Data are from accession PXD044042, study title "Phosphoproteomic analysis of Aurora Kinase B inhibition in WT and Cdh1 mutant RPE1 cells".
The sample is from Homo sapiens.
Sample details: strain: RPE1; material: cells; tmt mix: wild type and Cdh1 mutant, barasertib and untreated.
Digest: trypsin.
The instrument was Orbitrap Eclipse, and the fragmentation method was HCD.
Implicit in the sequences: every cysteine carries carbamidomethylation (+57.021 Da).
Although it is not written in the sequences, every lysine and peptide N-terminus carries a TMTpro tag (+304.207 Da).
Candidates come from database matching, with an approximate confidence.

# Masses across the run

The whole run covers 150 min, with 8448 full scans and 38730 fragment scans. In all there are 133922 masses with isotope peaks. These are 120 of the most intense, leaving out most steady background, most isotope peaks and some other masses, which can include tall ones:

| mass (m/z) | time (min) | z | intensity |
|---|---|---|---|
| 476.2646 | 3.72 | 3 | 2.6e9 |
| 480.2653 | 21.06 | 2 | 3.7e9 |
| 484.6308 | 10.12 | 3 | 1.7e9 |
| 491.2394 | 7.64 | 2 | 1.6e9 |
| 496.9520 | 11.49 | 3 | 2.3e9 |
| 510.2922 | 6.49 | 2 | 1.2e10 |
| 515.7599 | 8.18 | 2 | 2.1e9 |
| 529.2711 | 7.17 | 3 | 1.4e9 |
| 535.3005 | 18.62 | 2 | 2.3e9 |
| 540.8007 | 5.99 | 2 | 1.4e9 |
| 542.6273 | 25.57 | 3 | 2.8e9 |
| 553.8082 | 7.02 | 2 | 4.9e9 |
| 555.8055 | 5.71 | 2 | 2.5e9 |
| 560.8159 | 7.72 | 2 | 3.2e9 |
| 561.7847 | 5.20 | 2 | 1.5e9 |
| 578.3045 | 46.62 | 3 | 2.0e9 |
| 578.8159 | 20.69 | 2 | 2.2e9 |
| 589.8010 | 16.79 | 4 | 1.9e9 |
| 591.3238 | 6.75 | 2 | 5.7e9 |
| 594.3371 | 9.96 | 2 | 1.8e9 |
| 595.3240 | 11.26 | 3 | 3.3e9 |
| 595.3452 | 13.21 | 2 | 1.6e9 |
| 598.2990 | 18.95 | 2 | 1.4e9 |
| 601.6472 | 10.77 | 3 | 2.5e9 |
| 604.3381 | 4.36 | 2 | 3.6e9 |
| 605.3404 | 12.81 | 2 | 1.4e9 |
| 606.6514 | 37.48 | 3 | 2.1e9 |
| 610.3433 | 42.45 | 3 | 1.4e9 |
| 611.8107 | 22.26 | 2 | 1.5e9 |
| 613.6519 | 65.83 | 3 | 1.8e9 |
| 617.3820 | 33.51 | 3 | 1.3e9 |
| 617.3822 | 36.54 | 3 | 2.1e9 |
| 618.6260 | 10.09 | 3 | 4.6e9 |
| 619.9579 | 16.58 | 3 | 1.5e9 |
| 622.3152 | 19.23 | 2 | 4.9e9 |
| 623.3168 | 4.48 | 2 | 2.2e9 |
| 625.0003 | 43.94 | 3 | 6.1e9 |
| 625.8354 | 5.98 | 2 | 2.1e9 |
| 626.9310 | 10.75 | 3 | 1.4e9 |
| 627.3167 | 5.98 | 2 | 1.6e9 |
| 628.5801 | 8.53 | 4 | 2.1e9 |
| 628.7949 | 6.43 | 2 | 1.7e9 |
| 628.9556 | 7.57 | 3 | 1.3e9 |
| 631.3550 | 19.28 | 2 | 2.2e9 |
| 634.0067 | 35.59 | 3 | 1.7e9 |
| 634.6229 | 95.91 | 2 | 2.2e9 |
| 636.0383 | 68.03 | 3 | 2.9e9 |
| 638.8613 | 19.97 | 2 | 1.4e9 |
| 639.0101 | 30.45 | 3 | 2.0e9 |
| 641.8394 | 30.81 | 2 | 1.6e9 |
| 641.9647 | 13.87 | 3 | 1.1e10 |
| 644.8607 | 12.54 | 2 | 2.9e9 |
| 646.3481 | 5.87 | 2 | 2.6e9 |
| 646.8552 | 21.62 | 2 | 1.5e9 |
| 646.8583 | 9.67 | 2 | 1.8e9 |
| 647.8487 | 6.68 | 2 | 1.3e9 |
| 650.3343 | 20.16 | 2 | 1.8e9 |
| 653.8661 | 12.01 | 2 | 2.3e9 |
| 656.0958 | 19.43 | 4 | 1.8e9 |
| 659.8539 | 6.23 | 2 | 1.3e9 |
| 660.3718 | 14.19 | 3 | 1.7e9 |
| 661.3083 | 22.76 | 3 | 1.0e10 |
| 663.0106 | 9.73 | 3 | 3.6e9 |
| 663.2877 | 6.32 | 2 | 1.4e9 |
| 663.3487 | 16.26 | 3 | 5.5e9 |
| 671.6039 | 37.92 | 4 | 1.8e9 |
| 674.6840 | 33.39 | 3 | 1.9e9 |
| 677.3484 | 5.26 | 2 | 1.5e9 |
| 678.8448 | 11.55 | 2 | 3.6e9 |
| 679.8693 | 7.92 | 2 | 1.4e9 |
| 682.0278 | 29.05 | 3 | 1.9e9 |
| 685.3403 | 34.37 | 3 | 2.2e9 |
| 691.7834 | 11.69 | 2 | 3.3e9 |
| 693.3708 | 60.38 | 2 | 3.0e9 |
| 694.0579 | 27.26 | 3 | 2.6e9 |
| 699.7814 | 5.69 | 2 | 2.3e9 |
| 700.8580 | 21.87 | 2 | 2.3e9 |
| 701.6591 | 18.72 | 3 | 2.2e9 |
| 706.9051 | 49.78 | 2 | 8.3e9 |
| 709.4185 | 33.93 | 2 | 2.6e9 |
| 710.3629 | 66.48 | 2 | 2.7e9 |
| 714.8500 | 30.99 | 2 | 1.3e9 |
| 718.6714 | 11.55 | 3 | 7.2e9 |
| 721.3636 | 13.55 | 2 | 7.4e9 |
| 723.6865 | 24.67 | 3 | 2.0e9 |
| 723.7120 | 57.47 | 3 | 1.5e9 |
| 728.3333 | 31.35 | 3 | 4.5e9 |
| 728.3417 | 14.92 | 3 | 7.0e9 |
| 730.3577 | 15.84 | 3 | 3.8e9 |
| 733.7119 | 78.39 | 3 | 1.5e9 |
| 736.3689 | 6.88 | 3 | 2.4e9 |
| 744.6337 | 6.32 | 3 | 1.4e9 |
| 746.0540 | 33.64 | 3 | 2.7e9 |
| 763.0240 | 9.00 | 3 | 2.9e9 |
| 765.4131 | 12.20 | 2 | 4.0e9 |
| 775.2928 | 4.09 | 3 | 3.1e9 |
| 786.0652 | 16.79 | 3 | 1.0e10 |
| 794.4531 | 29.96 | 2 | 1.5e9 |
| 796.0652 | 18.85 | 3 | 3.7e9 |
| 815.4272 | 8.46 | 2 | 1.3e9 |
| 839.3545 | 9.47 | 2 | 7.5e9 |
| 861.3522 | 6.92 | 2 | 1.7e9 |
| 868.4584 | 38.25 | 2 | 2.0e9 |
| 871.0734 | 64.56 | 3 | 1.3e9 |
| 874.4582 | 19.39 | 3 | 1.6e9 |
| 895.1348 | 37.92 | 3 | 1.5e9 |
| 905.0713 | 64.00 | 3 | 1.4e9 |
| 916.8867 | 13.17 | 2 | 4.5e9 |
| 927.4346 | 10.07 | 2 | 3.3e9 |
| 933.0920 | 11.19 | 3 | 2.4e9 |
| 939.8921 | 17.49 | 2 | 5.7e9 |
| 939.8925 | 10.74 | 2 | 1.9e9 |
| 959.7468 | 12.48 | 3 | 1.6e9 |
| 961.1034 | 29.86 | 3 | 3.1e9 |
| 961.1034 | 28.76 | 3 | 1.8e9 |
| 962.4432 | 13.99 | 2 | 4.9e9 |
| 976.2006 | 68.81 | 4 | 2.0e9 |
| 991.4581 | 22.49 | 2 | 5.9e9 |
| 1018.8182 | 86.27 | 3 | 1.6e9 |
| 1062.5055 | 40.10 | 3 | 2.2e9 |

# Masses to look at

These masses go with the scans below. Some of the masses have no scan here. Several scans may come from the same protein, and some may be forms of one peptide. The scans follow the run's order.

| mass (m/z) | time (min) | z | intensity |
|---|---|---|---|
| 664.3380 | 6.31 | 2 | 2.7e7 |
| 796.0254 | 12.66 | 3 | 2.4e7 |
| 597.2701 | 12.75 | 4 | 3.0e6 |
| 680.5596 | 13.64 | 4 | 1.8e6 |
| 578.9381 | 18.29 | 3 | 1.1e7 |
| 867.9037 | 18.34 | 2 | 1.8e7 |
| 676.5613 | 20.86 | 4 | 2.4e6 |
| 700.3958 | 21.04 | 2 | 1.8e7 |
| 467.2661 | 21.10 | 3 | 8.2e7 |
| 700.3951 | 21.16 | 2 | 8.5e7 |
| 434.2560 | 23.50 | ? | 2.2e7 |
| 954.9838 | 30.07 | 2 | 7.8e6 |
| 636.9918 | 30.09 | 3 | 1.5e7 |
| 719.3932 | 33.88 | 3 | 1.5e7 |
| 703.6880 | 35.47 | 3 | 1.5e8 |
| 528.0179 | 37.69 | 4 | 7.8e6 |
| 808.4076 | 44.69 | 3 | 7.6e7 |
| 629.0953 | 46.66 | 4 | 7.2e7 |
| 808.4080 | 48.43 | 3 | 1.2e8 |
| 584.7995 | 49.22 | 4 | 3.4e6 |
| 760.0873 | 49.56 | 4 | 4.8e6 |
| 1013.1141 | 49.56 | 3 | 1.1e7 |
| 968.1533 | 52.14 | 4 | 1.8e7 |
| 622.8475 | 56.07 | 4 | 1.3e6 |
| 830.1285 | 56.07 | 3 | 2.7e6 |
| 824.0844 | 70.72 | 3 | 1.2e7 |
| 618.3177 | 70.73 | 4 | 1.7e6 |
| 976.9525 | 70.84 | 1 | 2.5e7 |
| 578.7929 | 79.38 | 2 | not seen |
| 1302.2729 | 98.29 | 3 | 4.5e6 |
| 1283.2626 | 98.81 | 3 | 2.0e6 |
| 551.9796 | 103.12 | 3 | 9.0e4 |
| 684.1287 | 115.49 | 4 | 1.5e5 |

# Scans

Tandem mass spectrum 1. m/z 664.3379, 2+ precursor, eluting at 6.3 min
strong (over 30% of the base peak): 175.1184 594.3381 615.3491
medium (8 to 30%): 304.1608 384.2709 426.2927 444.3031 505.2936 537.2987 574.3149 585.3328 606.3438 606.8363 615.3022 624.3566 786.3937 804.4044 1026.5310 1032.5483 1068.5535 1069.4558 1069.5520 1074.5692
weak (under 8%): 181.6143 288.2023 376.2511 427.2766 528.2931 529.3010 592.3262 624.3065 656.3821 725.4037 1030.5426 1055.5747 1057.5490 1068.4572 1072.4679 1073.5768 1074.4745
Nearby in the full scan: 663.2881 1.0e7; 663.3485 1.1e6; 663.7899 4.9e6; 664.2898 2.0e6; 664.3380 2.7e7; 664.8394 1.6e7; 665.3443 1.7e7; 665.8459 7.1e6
Peak assignments: 175.1184 is y1, 376.2511 is b1, 426.2927 is y3-H2O, 427.2766 is y3-NH3, 444.3031 is y3, 505.2936 is b2, 528.2931 is b7-H3PO4²⁺, 574.3149 is b3-H3PO4, 615.3491 is prec-H3PO4²⁺, 656.3821 is y5, 725.4037 is y6-H3PO4, 786.3937 is b5-H3PO4, 1055.5747 is b7-H3PO4
Candidate: AES(ph)PDLRR
ID confidence: secure
Source protein: Pre-mRNA 3'-end-processing factor FIP1 (FIP1L1, Q6UN15)

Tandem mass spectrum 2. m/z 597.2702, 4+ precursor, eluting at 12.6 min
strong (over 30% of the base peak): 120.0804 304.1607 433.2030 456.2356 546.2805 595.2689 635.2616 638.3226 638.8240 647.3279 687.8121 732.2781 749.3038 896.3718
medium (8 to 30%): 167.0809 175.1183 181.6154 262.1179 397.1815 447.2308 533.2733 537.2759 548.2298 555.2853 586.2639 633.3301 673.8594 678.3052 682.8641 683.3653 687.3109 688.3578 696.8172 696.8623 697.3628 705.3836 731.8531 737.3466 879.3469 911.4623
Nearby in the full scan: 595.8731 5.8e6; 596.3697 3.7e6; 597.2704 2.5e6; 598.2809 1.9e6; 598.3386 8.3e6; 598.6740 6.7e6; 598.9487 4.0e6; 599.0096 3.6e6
Peak assignments: 120.0804 is Imm-F, 175.1183 is y1, 262.1179 is internal FN, 304.1607 is y2, 433.2030 is y3, 456.2356 is b5-H3PO4²⁺, 548.2298 is y4, 555.2853 is b7-H3PO4²⁺, 595.2689 is b7-H2O²⁺, 635.2616 is y5, 647.3279 is b9-H3PO4²⁺, 687.3109 is b9-H2O²⁺, 687.8121 is b9-H2O²⁺+i, 688.3578 is b3-NH3, 696.8623 is b10-H3PO4²⁺, 697.3628 is b10-H3PO4²⁺+i, 705.3836 is b3, 732.2781 is y6-NH3, 749.3038 is y6, 879.3469 is y7-NH3, 896.3718 is y7, 911.4623 is b5-H3PO4
Candidate: ERDHS(ph)PTPSVFNSDEER
ID confidence: secure
Source protein: Pre-mRNA 3'-end-processing factor FIP1 (FIP1L1, Q6UN15)

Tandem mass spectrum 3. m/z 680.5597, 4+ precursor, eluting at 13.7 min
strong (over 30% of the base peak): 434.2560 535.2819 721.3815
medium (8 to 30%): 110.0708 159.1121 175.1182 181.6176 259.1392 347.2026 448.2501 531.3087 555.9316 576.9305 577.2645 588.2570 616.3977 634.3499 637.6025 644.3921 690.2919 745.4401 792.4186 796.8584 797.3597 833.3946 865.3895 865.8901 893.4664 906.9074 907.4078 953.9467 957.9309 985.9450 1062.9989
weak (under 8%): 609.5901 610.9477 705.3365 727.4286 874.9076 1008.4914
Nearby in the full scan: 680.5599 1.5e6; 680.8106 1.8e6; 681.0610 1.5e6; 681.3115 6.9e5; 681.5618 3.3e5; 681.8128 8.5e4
Peak assignments: 110.0708 is Imm-H, 175.1182 is y1, 259.1392 is y2-NH3, 347.2026 is y3, 434.2560 is b1, 448.2501 is y4, 531.3087 is b2, 535.2819 is y5, 609.5901 is b12³⁺, 616.3977 is a3, 634.3499 is y6, 644.3921 is b3, 721.3815 is y7, 727.4286 is b4-H2O, 745.4401 is b4, 792.4186 is y8, 796.8584 is y15-H3PO4²⁺, 797.3597 is y15-H3PO4²⁺+i, 865.3895 is y16-H3PO4²⁺, 865.8901 is y16-H3PO4²⁺+i, 893.4664 is y9, 1008.4914 is y10
Candidate: EPLTM(ox)HS(ph)DREDDTASVSTATR
ID confidence: secure
Source protein: Kin of IRRE-like protein 1 (KIRREL1, Q96J84)

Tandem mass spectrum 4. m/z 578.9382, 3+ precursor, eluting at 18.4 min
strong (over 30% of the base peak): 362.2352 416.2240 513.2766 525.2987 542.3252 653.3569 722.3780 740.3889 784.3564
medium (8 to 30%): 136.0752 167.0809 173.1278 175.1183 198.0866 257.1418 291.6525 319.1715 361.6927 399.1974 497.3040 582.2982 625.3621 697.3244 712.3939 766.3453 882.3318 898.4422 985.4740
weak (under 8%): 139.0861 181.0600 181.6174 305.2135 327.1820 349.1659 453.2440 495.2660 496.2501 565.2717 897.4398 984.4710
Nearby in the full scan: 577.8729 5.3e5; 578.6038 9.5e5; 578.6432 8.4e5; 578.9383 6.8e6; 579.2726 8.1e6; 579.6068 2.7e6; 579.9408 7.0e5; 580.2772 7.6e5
Peak assignments: 136.0752 is Imm-Y, 175.1183 is y1, 257.1418 is y5²⁺, 291.6525 is y6-H3PO4²⁺, 305.2135 is tag ion, 319.1715 is y3, 349.1659 is y7-H3PO4²⁺, 362.2352 is b1, 399.1974 is y4-NH3, 416.2240 is y4, 495.2660 is y5-H2O, 496.2501 is y5-NH3, 497.3040 is a2, 513.2766 is y5, 525.2987 is b2, 582.2982 is y6-H3PO4, 625.3621 is a3, 653.3569 is b3, 697.3244 is y7-H3PO4, 712.3939 is a4, 722.3780 is b4-H2O, 740.3889 is b4, 784.3564 is y8-H3PO4, 882.3318 is y8, 897.4398 is y9-H3PO4, 984.4710 is y10-H3PO4
Candidate: GYQSLSDS(ph)PPGSR
ID confidence: secure
Source protein: Semaphorin-4B (SEMA4B, Q9NPR2)

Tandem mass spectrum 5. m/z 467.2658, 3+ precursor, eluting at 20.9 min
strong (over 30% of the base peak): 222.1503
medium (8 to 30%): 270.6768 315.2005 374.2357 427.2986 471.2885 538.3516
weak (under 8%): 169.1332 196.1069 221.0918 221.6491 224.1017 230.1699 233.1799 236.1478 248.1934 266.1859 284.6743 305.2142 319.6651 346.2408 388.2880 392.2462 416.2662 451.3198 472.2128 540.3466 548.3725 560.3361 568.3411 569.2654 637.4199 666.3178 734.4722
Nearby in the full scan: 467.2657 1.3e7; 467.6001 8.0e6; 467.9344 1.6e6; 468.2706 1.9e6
Peak assignments: 305.2142 is tag ion, 416.2662 is y5²⁺, 451.3198 is y1, 471.2885 is b2-H3PO4, 472.2128 is b1, 538.3516 is y2, 568.3411 is b3-H3PO4, 569.2654 is b2, 637.4199 is y3, 666.3178 is b3, 734.4722 is y4
Candidate: S(ph)PPPVSK
ID confidence: secure
Source protein: Serine/arginine-rich splicing factor 2 (SRSF2, Q01130) (or a close relative)

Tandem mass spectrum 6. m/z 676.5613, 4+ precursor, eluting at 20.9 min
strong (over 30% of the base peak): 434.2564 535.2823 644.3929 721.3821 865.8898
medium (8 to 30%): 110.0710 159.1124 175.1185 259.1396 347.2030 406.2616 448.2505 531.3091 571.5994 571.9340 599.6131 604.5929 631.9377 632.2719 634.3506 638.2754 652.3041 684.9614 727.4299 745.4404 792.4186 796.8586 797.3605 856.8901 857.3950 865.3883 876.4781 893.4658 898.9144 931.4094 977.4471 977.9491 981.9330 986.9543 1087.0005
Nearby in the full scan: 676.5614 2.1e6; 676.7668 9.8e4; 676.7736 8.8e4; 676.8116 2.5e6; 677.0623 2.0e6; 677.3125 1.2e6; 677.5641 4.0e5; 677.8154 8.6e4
Compared with scan 3, this peptide measures about 15.99 Da lighter. The peaks in common include scan 3's y1, y3, y4, y5, y6, y7, y8 and y9.
Peak assignments: 110.0710 is Imm-H, 175.1185 is y1, 259.1396 is y2-NH3, 347.2030 is y3, 406.2616 is a1, 434.2564 is b1, 448.2505 is y4, 531.3091 is b2, 535.2823 is y5, 634.3506 is y6, 644.3929 is b3, 721.3821 is y7, 727.4299 is b4-H2O, 745.4404 is b4, 792.4186 is y8, 796.8586 is y15-H3PO4²⁺, 797.3605 is y15-H3PO4²⁺+i, 856.8901 is b12-H3PO4²⁺, 857.3950 is b12-H3PO4²⁺+i, 865.3883 is y16-H3PO4²⁺, 865.8898 is y16-H3PO4²⁺+i, 876.4781 is b5, 893.4658 is y9
Candidate: EPLTMHS(ph)DREDDTASVSTATR
ID confidence: secure
Source protein: Kin of IRRE-like protein 1 (KIRREL1, Q96J84)

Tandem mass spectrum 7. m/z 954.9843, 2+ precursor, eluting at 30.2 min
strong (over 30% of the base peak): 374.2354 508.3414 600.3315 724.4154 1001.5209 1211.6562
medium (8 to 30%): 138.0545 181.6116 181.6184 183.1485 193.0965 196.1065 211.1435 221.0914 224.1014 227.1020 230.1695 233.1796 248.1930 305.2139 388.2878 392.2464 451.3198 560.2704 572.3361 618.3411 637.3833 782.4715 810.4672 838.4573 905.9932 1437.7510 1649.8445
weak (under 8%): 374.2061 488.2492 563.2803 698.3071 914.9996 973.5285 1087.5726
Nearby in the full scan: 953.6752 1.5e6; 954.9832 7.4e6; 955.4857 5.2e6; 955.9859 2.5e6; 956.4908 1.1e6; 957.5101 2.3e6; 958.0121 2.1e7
Peak assignments: 183.1485 is internal PI-CO, 211.1435 is internal PI, 227.1020 is internal PE, 305.2139 is tag ion, 374.2061 is internal PIY, 451.3198 is y1, 488.2492 is internal PIYN, 508.3414 is y2, 600.3315 is b3-H3PO4, 637.3833 is y3, 698.3071 is b3, 724.4154 is y4, 810.4672 is b5-H3PO4, 838.4573 is y5, 905.9932 is prec-H3PO4²⁺, 973.5285 is b6-H3PO4, 1001.5209 is y6, 1087.5726 is b7-H3PO4, 1211.6562 is y8, 1437.7510 is y10
Candidate: S(ph)PEPIYNSEGK
ID confidence: secure
Source protein: Isoform 5 of Splicing factor 1 (SF1, Q15637-5) (or a close relative)

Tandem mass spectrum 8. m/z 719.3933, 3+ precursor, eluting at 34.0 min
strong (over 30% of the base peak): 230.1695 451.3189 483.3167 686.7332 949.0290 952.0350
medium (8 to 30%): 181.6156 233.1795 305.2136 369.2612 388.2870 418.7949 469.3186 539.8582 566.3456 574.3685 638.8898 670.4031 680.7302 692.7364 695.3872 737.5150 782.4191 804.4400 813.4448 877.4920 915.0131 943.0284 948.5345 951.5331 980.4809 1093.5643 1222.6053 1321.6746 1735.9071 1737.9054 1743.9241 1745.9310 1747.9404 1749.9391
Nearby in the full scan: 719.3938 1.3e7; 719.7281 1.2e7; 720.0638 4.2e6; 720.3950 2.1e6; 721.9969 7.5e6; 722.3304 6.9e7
Peak assignments: none made
Candidate: not identified

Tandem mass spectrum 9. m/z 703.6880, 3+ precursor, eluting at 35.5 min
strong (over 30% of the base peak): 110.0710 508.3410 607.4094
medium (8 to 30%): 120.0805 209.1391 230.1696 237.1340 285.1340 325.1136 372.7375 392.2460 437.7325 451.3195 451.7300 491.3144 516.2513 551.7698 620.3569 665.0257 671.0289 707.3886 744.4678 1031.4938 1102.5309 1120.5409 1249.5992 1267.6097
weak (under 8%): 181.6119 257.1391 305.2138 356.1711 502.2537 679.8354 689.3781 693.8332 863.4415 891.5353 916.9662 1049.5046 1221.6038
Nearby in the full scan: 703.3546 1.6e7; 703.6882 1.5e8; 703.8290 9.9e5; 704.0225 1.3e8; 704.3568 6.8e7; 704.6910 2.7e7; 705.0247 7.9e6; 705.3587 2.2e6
Peak assignments: 110.0710 is Imm-H, 120.0805 is Imm-F, 209.1391 is internal HV-CO, 237.1340 is internal HV, 257.1391 is internal FH-CO, 285.1340 is internal FH, 305.2138 is tag ion, 356.1711 is internal AFH, 372.7375 is y4²⁺, 392.2460 is b1, 451.3195 is y1, 491.3144 is b2, 508.3410 is y2, 607.4094 is y3, 620.3569 is b3, 671.0289 is prec-H3PO4³⁺, 689.3781 is b4-H2O, 707.3886 is b4, 744.4678 is y4, 863.4415 is b6-H3PO4, 891.5353 is y5, 1049.5046 is b8-H3PO4, 1120.5409 is b9-H3PO4, 1267.6097 is b10-H3PO4
Candidate: SVESSS(ph)GEAFHVGK
ID confidence: uncertain
Lower-ranked matches: SVESS(ph)SGEAFHVGK, outside chance
Too few site-determining ions to place the modification firmly.
Source protein: Alpha-2-HS-glycoprotein (AHSG, P12763, Bos taurus), a common contaminant

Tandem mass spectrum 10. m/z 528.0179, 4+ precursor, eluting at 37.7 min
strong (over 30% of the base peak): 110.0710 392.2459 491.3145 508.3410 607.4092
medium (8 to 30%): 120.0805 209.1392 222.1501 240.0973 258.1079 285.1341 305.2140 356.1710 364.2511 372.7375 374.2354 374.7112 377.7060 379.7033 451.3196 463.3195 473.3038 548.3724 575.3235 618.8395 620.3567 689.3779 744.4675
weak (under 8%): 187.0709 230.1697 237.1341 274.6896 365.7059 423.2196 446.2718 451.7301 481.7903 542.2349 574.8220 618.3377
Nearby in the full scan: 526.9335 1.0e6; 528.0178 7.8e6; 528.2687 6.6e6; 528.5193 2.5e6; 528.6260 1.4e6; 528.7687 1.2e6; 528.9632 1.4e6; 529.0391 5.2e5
Peak assignments: 110.0710 is Imm-H, 120.0805 is Imm-F, 187.0709 is internal GE, 209.1392 is internal HV-CO, 237.1341 is internal HV, 240.0973 is internal GEA-H2O, 258.1079 is internal GEA, 285.1341 is internal FH, 305.2140 is tag ion, 356.1710 is internal AFH, 364.2511 is a1, 372.7375 is y4²⁺, 392.2459 is b1, 446.2718 is y5²⁺, 451.3196 is y1, 463.3195 is a2, 473.3038 is b2-H2O, 481.7903 is y6²⁺, 491.3145 is b2, 508.3410 is y2, 574.8220 is y8²⁺, 607.4092 is y3, 618.3377 is y9²⁺, 620.3567 is b3, 689.3779 is b4-H3PO4, 744.4675 is y4
Candidate: SVES(ph)SSGEAFHVGK
ID confidence: favoured
Lower-ranked matches: SVESS(ph)SGEAFHVGK, outside chance; SVESSS(ph)GEAFHVGK, outside chance
Too few site-determining ions to place the modification firmly.
Source protein: Alpha-2-HS-glycoprotein (AHSG, P12763, Bos taurus), a common contaminant

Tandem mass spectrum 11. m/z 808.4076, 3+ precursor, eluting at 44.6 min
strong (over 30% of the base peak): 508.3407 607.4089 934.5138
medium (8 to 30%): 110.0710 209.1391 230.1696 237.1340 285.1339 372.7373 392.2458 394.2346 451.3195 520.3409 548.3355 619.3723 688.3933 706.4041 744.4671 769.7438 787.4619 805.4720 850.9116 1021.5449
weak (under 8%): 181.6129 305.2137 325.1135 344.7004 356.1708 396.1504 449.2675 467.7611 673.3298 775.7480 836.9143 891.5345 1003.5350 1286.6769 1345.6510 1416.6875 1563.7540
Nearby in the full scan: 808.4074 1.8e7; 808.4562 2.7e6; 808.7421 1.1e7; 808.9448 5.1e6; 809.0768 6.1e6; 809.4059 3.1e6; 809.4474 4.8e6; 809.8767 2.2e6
Peak assignments: 110.0710 is Imm-H, 209.1391 is internal HV-CO, 237.1340 is internal HV, 285.1339 is internal FH, 305.2137 is tag ion, 356.1708 is internal AFH, 372.7373 is y4²⁺, 392.2458 is b1, 449.2675 is b2, 451.3195 is y1, 508.3407 is y2, 520.3409 is a3, 548.3355 is b3, 607.4089 is y3, 619.3723 is b4, 688.3933 is b5-H2O, 706.4041 is b5, 744.4671 is y4, 775.7480 is prec-H3PO4³⁺, 787.4619 is b6-H2O, 805.4720 is b6, 891.5345 is y5, 934.5138 is b7, 1003.5350 is b8-H2O, 1021.5449 is b8
Candidate: SGVASVESSS(ph)GEAFHVGK
ID confidence: favoured
Lower-ranked matches: SGVASVESS(ph)SGEAFHVGK, outside chance
Too few site-determining ions to place the modification firmly.
Source protein: Alpha-2-HS-glycoprotein (AHSG, P12763, Bos taurus), a common contaminant

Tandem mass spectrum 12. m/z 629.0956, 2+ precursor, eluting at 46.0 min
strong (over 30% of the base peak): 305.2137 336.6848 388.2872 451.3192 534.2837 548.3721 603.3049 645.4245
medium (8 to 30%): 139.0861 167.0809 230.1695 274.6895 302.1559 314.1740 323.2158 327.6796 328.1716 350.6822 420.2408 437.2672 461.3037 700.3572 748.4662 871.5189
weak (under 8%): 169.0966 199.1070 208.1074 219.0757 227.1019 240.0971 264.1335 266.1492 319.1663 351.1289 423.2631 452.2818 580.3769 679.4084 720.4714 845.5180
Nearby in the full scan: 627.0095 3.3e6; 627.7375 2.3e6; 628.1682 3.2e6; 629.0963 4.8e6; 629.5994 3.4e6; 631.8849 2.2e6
Peak assignments: none made
Candidate: unassigned

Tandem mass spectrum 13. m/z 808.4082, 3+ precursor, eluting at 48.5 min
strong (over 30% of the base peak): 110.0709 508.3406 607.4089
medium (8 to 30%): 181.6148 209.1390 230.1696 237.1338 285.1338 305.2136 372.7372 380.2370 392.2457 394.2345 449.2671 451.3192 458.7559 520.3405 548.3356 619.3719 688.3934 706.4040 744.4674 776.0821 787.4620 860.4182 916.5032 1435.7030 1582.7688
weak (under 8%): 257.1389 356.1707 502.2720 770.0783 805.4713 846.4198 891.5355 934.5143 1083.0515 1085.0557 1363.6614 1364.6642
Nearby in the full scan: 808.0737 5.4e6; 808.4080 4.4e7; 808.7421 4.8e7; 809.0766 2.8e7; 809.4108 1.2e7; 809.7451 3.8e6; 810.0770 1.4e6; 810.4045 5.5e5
Peak assignments: 110.0709 is Imm-H, 209.1390 is internal HV-CO, 237.1338 is internal HV, 257.1389 is internal FH-CO, 285.1338 is internal FH, 305.2136 is tag ion, 356.1707 is internal AFH, 372.7372 is y4²⁺, 392.2457 is b1, 449.2671 is b2, 451.3192 is y1, 508.3406 is y2, 520.3405 is a3, 548.3356 is b3, 607.4089 is y3, 619.3719 is b4, 688.3934 is b5-H2O, 706.4040 is b5, 744.4674 is y4, 787.4620 is b6-H2O, 805.4713 is b6, 891.5355 is y5, 916.5032 is b7-H2O, 934.5143 is b7, 1363.6614 is b12-H3PO4, 1364.6642 is b12-H3PO4+i
Candidate: SGVASVES(ph)SSGEAFHVGK
ID confidence: favoured
Lower-ranked matches: SGVASVESS(ph)SGEAFHVGK, outside chance; SGVASVESSS(ph)GEAFHVGK, outside chance
Too few site-determining ions to place the modification firmly.
Source protein: Alpha-2-HS-glycoprotein (AHSG, P12763, Bos taurus), a common contaminant

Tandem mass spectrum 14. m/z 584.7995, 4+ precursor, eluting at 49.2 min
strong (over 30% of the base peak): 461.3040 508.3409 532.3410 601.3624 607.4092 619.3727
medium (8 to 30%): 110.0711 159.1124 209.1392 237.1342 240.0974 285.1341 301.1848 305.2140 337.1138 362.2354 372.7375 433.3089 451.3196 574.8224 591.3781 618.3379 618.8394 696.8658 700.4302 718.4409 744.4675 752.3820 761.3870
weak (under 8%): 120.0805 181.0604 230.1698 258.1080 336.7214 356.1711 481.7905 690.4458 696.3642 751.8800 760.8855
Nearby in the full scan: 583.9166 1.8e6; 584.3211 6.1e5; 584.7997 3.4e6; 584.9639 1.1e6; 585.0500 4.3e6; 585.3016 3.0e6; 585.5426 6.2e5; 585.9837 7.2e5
Peak assignments: 110.0711 is Imm-H, 120.0805 is Imm-F, 209.1392 is internal HV-CO, 237.1342 is internal HV, 240.0974 is internal GEA-H2O, 258.1080 is internal GEA, 285.1341 is internal FH, 305.2140 is tag ion, 356.1711 is internal AFH, 362.2354 is b1, 372.7375 is y4²⁺, 433.3089 is a2, 451.3196 is y1, 461.3040 is b2, 481.7905 is y6²⁺, 508.3409 is y2, 532.3410 is b3, 574.8224 is y8²⁺, 591.3781 is a4, 601.3624 is b4-H2O, 607.4092 is y3, 618.3379 is y9²⁺, 618.8394 is y9²⁺+i, 619.3727 is b4, 690.4458 is a5, 696.3642 is y11-H3PO4²⁺, 696.8658 is y11-H3PO4²⁺+i, 700.4302 is b5-H2O, 718.4409 is b5, 744.4675 is y4, 760.8855 is y12-H3PO4²⁺
Candidate: GVASVES(ph)SSGEAFHVGK
ID confidence: uncertain
Lower-ranked matches: GVASVESS(ph)SGEAFHVGK, uncertain; GVASVESSS(ph)GEAFHVGK, outside chance
Too few site-determining ions to place the modification firmly.
Source protein: Alpha-2-HS-glycoprotein (AHSG, P12763, Bos taurus), a common contaminant

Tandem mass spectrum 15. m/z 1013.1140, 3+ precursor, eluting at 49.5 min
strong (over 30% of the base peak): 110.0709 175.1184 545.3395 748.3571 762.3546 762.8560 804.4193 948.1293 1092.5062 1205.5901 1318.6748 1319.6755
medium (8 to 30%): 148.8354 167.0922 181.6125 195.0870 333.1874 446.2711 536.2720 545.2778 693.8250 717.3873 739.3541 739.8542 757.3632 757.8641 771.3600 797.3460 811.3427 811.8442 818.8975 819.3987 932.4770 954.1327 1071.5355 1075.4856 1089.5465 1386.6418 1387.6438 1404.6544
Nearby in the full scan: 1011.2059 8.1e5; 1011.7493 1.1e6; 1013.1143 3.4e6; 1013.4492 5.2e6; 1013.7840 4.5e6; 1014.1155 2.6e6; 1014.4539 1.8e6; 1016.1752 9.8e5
Peak assignments: 110.0709 is Imm-H, 167.0922 is internal GH-CO, 175.1184 is y1, 195.0870 is internal GH, 333.1874 is y3, 446.2711 is y4, 545.3395 is y5, 717.3873 is y7, 804.4193 is y8, 811.3427 is b11-H3PO4²⁺, 811.8442 is b11-H3PO4²⁺+i, 932.4770 is y9, 1075.4856 is y10-NH3, 1092.5062 is y10, 1205.5901 is y11, 1318.6748 is y12, 1319.6755 is y12+i
Candidate: T(ph)RS(ph)VEDDEEGHLICQSGDVLSAR
ID confidence: probable
Source protein: Dual specificity protein kinase CLK1 (CLK1, P49759)

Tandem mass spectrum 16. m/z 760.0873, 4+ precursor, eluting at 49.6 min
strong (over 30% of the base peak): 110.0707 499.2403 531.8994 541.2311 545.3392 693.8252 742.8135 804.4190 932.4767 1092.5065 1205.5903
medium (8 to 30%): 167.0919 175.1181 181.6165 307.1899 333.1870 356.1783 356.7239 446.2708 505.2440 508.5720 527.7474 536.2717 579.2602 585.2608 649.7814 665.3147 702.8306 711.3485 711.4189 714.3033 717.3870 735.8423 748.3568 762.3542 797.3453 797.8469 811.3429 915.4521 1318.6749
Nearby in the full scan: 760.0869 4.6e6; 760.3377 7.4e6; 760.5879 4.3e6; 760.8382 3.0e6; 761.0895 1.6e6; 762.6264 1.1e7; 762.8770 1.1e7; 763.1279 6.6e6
Same neutral mass as scan 15, at another charge and at about the same time. Recurring here: that scan's y4, y5, y7, y8, y9, y10, y11 and y12.
Peak assignments: 110.0707 is Imm-H, 175.1181 is y1, 333.1870 is y3, 356.1783 is b3-H3PO4²⁺, 446.2708 is y4, 527.7474 is b6-H3PO4²⁺, 545.3392 is y5, 585.2608 is b7-H3PO4²⁺, 649.7814 is b8-H3PO4²⁺, 711.3485 is b3-H3PO4, 714.3033 is b9-H3PO4²⁺, 717.3870 is y7, 742.8135 is b10-H3PO4²⁺, 804.4190 is y8, 811.3429 is b11-H3PO4²⁺, 915.4521 is y9-NH3, 932.4767 is y9, 1092.5065 is y10, 1205.5903 is y11, 1318.6749 is y12
Candidate: T(ph)RS(ph)VEDDEEGHLICQSGDVLSAR
ID confidence: secure
Source protein: Dual specificity protein kinase CLK1 (CLK1, P49759)

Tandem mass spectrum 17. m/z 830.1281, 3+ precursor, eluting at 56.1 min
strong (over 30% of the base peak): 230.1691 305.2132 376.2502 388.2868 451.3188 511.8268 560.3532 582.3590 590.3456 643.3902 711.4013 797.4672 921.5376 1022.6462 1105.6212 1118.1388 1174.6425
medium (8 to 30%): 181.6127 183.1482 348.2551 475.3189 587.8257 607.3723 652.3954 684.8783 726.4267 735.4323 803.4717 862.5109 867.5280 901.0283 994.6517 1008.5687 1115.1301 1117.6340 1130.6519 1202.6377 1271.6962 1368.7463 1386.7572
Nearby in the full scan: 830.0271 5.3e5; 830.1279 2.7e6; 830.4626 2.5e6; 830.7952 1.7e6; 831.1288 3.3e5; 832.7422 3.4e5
Peak assignments: 305.2132 is tag ion, 348.2551 is a1, 376.2502 is b1, 451.3188 is y1, 475.3189 is b2, 511.8268 is b4²⁺, 560.3532 is b5²⁺, 582.3590 is y2, 587.8257 is y8-H3PO4²⁺, 590.3456 is b3, 643.3902 is b7-H3PO4²⁺, 684.8783 is y10-H3PO4²⁺, 711.4013 is y3, 735.4323 is b9-H3PO4²⁺, 797.4672 is prec-H3PO4³⁺, 901.0283 is y11-H3PO4²⁺, 921.5376 is y5, 994.6517 is a4, 1008.5687 is y6, 1022.6462 is b4, 1105.6212 is y7, 1174.6425 is y8-H3PO4, 1271.6962 is y9-H3PO4, 1368.7463 is y10-H3PO4
Candidate: AVDKPPS(ph)PSPIEMK
ID confidence: secure
Source protein: BCL11 transcription factor A (BCL11A, Q9H165)

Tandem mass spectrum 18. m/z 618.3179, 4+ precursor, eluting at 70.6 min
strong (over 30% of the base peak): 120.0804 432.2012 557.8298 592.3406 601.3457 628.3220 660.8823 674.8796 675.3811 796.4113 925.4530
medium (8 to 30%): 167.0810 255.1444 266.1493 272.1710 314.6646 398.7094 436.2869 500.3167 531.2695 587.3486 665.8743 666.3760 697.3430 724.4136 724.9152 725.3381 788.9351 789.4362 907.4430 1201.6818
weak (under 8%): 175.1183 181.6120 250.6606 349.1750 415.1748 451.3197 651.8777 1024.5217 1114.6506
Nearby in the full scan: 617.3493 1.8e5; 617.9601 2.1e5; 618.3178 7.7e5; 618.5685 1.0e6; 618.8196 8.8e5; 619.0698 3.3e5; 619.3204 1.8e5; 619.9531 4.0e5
Peak assignments: 120.0804 is Imm-F, 175.1183 is y1, 255.1444 is y2-NH3, 272.1710 is y2, 314.6646 is y5²⁺, 349.1750 is y6-H3PO4²⁺, 398.7094 is y7-H3PO4²⁺, 415.1748 is y3-NH3, 432.2012 is y3, 436.2869 is b5²⁺, 500.3167 is b6²⁺, 531.2695 is y4, 557.8298 is b7²⁺, 592.3406 is b8-H2O²⁺, 601.3457 is b8²⁺, 628.3220 is y5, 665.8743 is b9-H2O²⁺, 666.3760 is b9-H2O²⁺+i, 674.8796 is b9²⁺, 675.3811 is b9²⁺+i, 697.3430 is y6-H3PO4, 724.4136 is b10²⁺, 724.9152 is b10²⁺+i, 788.9351 is b11²⁺, 789.4362 is b11²⁺+i, 796.4113 is y7-H3PO4, 925.4530 is y8-H3PO4, 1024.5217 is y9-H3PO4, 1114.6506 is b7, 1201.6818 is b8
Candidate: RPLSIQDSFVEVS(ph)PVCPR
ID confidence: secure
Source protein: Semaphorin-4B (SEMA4B, Q9NPR2)

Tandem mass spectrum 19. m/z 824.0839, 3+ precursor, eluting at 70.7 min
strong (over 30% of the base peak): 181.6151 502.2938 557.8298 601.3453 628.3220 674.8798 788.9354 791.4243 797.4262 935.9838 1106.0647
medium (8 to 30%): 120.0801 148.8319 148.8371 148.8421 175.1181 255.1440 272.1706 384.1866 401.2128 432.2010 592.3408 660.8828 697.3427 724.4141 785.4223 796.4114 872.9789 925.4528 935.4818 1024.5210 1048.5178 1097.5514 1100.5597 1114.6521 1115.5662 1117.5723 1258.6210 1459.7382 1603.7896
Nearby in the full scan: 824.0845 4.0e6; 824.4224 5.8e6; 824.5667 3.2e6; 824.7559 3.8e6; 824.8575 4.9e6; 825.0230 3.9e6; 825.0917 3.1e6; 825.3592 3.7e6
Same neutral mass as scan 18, at another charge and at about the same time. Shared peaks include scan 18's b8²⁺, b9²⁺, b10²⁺, b11²⁺, y1, y2, y3 and y5.
Peak assignments: 120.0801 is Imm-F, 175.1181 is y1, 255.1440 is y2-NH3, 272.1706 is y2, 432.2010 is y3, 557.8298 is b7²⁺, 592.3408 is b8-H2O²⁺, 601.3453 is b8²⁺, 628.3220 is y5, 674.8798 is b9²⁺, 697.3427 is y6-H3PO4, 724.4141 is b10²⁺, 788.9354 is b11²⁺, 791.4243 is prec-H3PO4³⁺, 796.4114 is y7-H3PO4, 872.9789 is b13-H3PO4²⁺, 925.4528 is y8-H3PO4, 1024.5210 is y9-H3PO4, 1114.6521 is b7, 1258.6210 is y11-H3PO4
Candidate: RPLSIQDSFVEVS(ph)PVCPR
ID confidence: secure
Source protein: Semaphorin-4B (SEMA4B, Q9NPR2)

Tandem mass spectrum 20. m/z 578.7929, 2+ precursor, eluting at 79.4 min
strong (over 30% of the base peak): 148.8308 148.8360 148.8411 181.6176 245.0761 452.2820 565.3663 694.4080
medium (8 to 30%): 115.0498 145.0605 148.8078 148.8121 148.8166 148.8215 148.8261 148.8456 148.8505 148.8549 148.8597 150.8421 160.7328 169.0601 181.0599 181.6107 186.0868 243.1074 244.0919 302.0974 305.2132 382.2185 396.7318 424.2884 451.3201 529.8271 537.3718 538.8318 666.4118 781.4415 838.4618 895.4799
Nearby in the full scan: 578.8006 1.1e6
Peak assignments: none made
Candidate: unidentified

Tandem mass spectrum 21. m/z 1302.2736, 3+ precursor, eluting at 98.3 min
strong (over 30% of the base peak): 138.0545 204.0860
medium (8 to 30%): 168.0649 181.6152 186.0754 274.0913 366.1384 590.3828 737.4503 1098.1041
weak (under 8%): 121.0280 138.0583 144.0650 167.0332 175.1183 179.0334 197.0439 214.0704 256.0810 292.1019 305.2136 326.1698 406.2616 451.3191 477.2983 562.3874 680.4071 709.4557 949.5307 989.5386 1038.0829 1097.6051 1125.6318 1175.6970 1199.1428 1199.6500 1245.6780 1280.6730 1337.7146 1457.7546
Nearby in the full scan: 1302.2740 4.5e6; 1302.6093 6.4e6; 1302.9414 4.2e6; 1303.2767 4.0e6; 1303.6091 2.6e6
Peak assignments: 138.0545 is HexNAc fragment, 144.0650 is HexNAc fragment, 168.0649 is HexNAc-2H2O, 175.1183 is y1, 186.0754 is HexNAc-H2O, 204.0860 is HexNAc, 274.0913 is NeuAc-H2O, 292.1019 is NeuAc, 305.2136 is tag ion, 326.1698 is internal PDL, 366.1384 is HexHexNAc, 406.2616 is b1, 477.2983 is b2, 562.3874 is a3, 590.3828 is b3, 709.4557 is a4, 737.4503 is b4, 949.5307 is b6, 1097.6051 is Y1²⁺, 1098.1041 is Y1²⁺+i, 1175.6970 is b8, 1199.1428 is Y2²⁺, 1199.6500 is Y2²⁺+i
Candidate: TALFPDLLAQGN(HexNAc4Hex5NeuAc1)ASLR
ID confidence: probable
Source protein: CD276 antigen (CD276, Q5ZPR3)

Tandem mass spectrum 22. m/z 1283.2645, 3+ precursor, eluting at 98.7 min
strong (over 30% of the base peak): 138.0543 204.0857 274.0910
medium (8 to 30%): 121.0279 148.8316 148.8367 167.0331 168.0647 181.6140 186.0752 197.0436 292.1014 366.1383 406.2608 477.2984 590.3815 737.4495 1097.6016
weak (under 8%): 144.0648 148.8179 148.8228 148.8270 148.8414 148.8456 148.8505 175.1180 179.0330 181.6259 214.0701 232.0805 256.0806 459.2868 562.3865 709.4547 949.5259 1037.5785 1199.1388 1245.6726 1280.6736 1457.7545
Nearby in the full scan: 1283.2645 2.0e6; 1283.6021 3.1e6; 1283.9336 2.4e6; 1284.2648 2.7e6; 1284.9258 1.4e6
Peak assignments: 138.0543 is HexNAc fragment, 144.0648 is HexNAc fragment, 168.0647 is HexNAc-2H2O, 175.1180 is y1, 186.0752 is HexNAc-H2O, 204.0857 is HexNAc, 274.0910 is NeuAc-H2O, 292.1014 is NeuAc, 366.1383 is HexHexNAc, 406.2608 is b1, 459.2868 is b2-H2O, 477.2984 is b2, 562.3865 is a3, 590.3815 is b3, 709.4547 is a4, 737.4495 is b4, 949.5259 is b6, 1097.6016 is Y1²⁺, 1199.1388 is Y2²⁺
Candidate: TALFPDLLAQGNASLR carrying about 1857 Da of N-glycan of unsettled composition
ID confidence: probable
Source protein: CD276 antigen (CD276, Q5ZPR3)

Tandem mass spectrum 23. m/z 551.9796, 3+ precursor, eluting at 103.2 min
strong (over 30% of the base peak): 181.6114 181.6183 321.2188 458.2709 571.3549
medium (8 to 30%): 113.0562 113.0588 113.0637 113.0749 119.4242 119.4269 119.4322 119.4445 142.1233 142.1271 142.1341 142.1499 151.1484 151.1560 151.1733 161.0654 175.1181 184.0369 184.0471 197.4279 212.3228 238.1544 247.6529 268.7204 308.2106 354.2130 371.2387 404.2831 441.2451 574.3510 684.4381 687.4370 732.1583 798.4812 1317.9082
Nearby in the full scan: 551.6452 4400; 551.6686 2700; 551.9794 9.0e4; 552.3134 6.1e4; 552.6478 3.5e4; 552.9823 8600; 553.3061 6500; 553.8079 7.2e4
Peak assignments: 175.1181 is y1, 354.2130 is y3-NH3, 371.2387 is y3, 404.2831 is b1, 441.2451 is y4-NH3, 458.2709 is y4, 571.3549 is y5, 574.3510 is b3-H3PO4, 684.4381 is y6, 687.4370 is b4-H3PO4, 798.4812 is y7
Candidate: VTS(ph)LANLISPVR
ID confidence: favoured
Lower-ranked matches: VT(ph)SLANLISPVR, outside chance
Too few site-determining ions to place the modification firmly.
Source protein: Neuroepithelial cell-transforming gene 1 protein (NET1, Q7Z628)

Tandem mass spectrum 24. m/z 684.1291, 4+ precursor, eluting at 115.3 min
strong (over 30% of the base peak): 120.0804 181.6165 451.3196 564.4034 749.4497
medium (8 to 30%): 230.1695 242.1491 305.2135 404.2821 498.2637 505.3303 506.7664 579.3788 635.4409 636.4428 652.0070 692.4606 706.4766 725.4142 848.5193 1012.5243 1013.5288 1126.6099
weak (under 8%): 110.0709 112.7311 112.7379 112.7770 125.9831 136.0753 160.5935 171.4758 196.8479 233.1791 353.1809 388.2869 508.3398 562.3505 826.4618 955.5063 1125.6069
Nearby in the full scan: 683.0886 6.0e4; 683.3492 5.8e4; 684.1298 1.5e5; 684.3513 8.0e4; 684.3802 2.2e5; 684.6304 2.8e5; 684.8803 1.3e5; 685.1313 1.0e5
Peak assignments: 120.0804 is Imm-F, 136.0753 is Imm-Y, 242.1491 is internal LQ, 305.2135 is tag ion, 404.2821 is b1, 451.3196 is y1, 498.2637 is internal QQLQ, 505.3303 is b2, 564.4034 is y2, 635.4409 is y3, 706.4766 is y4, 725.4142 is b4, 826.4618 is b5, 955.5063 is b6, 1012.5243 is b7, 1013.5288 is b7+i, 1125.6069 is b8, 1126.6099 is b8+i
Candidate: VTYGTEGLQQLQEFEAAIK
ID confidence: secure
Source protein: A-kinase anchor protein 9 (AKAP9, Q99996)

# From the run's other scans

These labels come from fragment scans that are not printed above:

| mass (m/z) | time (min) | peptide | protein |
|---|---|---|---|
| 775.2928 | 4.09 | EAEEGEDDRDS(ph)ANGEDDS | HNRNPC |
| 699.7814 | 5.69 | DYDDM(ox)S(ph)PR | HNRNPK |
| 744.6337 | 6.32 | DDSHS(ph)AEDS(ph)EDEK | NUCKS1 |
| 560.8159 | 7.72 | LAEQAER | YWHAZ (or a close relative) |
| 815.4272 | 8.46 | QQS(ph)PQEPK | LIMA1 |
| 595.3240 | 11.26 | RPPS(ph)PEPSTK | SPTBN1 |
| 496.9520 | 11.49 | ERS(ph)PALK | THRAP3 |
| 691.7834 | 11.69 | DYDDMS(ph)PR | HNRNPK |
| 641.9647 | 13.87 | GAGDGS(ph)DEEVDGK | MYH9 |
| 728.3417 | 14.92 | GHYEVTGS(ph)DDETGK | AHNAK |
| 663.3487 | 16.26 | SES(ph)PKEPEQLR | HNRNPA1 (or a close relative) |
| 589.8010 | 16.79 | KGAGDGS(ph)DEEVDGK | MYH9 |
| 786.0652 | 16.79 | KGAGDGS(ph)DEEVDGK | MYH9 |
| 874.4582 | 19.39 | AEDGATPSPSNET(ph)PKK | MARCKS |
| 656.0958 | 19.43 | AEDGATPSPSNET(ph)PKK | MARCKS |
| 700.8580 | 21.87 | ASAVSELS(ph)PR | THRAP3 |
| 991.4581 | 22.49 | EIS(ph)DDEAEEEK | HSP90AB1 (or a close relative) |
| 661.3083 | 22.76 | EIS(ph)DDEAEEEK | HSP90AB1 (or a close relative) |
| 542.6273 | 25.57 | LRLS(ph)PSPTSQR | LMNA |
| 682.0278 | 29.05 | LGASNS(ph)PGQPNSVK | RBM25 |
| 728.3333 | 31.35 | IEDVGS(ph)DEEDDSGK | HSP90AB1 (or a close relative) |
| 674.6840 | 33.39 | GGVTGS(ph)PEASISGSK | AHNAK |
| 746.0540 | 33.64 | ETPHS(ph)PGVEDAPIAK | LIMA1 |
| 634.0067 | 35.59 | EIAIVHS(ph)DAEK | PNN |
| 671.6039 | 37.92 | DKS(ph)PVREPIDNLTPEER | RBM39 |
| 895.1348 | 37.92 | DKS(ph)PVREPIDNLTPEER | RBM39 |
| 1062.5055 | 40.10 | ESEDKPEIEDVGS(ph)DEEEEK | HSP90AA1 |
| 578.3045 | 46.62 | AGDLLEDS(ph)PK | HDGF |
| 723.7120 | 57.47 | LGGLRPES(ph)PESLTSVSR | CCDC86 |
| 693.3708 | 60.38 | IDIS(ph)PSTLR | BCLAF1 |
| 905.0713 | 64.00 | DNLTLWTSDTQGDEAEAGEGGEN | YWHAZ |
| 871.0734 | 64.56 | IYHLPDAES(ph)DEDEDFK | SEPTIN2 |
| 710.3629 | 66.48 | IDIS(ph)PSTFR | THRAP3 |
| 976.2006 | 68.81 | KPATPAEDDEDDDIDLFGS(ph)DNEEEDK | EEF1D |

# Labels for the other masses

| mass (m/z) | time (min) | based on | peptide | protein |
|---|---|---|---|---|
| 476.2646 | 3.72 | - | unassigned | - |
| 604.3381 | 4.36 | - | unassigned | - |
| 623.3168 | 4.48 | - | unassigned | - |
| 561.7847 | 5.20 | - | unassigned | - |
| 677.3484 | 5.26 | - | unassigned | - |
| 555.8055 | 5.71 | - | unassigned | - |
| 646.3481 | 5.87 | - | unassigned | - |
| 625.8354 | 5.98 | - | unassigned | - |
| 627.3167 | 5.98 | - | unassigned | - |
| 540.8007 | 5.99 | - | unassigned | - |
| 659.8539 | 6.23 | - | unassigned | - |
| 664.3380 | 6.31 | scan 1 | AES(ph)PDLRR | FIP1L1 |
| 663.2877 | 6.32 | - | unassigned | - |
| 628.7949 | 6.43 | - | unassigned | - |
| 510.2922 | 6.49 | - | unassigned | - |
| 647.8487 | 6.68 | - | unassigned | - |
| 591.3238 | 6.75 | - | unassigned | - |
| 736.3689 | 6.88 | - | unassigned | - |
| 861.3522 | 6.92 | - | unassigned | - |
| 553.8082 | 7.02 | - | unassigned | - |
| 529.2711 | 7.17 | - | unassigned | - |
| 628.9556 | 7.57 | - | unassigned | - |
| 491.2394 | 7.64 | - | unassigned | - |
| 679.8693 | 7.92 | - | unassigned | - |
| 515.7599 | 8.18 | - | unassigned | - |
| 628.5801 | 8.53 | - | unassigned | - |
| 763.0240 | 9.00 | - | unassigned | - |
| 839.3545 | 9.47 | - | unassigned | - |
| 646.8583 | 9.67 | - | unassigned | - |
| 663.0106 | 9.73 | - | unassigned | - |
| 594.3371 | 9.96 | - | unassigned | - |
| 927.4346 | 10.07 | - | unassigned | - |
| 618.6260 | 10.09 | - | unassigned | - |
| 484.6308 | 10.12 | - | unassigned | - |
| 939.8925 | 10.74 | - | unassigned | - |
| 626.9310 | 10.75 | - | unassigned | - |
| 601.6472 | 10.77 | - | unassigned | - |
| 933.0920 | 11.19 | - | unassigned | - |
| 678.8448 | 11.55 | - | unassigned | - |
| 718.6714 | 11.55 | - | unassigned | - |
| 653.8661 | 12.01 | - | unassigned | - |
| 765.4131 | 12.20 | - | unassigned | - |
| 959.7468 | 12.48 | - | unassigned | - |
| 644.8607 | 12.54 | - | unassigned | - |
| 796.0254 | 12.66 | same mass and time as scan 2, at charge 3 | ERDHS(ph)PTPSVFNSDEER | FIP1L1 |
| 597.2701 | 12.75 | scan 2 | ERDHS(ph)PTPSVFNSDEER | FIP1L1 |
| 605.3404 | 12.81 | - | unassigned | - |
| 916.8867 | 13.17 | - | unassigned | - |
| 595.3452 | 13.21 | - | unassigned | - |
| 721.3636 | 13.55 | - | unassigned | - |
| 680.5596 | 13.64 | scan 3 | EPLTM(ox)HS(ph)DREDDTASVSTATR | KIRREL1 |
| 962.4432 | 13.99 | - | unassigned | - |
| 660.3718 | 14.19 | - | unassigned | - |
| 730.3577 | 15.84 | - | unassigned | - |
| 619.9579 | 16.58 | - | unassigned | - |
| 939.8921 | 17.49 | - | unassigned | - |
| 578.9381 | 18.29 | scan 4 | GYQSLSDS(ph)PPGSR | SEMA4B |
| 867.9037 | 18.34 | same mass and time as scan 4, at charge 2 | GYQSLSDS(ph)PPGSR | SEMA4B |
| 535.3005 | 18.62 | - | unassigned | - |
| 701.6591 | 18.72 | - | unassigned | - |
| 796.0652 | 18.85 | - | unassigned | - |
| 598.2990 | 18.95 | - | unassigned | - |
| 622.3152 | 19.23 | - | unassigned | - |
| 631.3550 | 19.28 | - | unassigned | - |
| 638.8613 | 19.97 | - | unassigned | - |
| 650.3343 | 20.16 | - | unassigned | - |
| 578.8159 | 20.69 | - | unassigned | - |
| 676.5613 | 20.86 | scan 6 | EPLTMHS(ph)DREDDTASVSTATR | KIRREL1 |
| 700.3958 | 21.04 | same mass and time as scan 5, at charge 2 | S(ph)PPPVSK | SRSF2 (or a close relative) |
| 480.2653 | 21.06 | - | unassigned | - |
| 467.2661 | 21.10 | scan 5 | S(ph)PPPVSK | SRSF2 (or a close relative) |
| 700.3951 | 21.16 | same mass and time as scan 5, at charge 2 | S(ph)PPPVSK | SRSF2 (or a close relative) |
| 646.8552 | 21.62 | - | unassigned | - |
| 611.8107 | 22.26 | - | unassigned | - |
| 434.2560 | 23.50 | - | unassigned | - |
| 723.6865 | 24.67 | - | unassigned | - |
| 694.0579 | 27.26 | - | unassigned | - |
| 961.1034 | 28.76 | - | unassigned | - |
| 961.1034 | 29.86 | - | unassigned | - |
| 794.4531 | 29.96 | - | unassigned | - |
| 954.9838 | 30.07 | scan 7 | S(ph)PEPIYNSEGK | SF1 (or a close relative) |
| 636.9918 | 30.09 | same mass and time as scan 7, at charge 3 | S(ph)PEPIYNSEGK | SF1 (or a close relative) |
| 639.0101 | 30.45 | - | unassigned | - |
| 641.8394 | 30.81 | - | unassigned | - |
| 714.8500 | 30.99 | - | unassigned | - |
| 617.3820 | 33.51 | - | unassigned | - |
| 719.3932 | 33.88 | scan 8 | unassigned | - |
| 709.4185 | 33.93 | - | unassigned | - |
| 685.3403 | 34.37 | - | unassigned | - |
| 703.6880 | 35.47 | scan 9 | SVESSS(ph)GEAFHVGK (site uncertain) | AHSG of Bos taurus, a contaminant |
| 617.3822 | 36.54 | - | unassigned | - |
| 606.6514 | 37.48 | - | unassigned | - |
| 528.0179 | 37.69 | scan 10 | SVES(ph)SSGEAFHVGK (site uncertain) | AHSG of Bos taurus, a contaminant |
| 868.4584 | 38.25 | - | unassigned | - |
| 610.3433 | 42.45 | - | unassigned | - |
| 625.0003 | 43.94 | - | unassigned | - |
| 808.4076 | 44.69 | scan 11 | SGVASVESSS(ph)GEAFHVGK (site uncertain) | AHSG of Bos taurus, a contaminant |
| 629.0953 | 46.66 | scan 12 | unassigned | - |
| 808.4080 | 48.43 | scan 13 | SGVASVES(ph)SSGEAFHVGK (site uncertain) | AHSG of Bos taurus, a contaminant |
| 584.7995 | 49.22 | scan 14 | GVASVES(ph)SSGEAFHVGK (site uncertain) | AHSG of Bos taurus, a contaminant |
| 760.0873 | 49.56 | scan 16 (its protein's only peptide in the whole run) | T(ph)RS(ph)VEDDEEGHLICQSGDVLSAR | CLK1 (rests on one peptide) |
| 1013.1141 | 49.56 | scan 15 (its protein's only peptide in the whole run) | T(ph)RS(ph)VEDDEEGHLICQSGDVLSAR | CLK1 (rests on one peptide) |
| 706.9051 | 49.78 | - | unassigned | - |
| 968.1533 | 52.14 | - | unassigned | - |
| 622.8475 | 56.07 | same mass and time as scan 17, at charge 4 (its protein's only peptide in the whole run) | AVDKPPS(ph)PSPIEMK | BCL11A (rests on one peptide) |
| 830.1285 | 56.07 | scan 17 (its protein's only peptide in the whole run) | AVDKPPS(ph)PSPIEMK | BCL11A (rests on one peptide) |
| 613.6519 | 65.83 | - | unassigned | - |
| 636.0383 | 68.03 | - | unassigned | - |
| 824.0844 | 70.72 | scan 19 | RPLSIQDSFVEVS(ph)PVCPR | SEMA4B |
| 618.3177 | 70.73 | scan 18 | RPLSIQDSFVEVS(ph)PVCPR | SEMA4B |
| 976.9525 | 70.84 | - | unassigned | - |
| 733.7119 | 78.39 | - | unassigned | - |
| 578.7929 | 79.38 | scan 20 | unassigned | - |
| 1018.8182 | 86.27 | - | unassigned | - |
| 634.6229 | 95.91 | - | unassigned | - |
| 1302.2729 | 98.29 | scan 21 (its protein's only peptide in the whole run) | TALFPDLLAQGN(HexNAc4Hex5NeuAc1)ASLR | CD276 (rests on one peptide) |
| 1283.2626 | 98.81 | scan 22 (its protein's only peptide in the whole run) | TALFPDLLAQGNASLR carrying about 1857 Da of N-glycan of unsettled composition | CD276 (rests on one peptide) |
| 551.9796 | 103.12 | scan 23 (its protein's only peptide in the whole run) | VTS(ph)LANLISPVR (site uncertain) | NET1 (rests on one peptide) |
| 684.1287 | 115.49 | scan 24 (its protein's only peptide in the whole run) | VTYGTEGLQQLQEFEAAIK | AKAP9 (rests on one peptide) |

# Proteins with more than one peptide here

- Scans 1 and 2: 2 peptides of Pre-mRNA 3'-end-processing factor FIP1 (FIP1L1, Q6UN15). These scans cover residues 302-309 and 488-504 of its 594 residues.
- Scans 4, 18 and 19: 2 peptides of Semaphorin-4B (SEMA4B, Q9NPR2). These scans cover residues 786-798 and 806-823 of its 837 residues.
- Scans 9, 10, 11, 13 and 14: 3 peptides of Alpha-2-HS-glycoprotein (AHSG, P12763, Bos taurus), a common contaminant. These scans cover residues 316-333 of its 359 residues.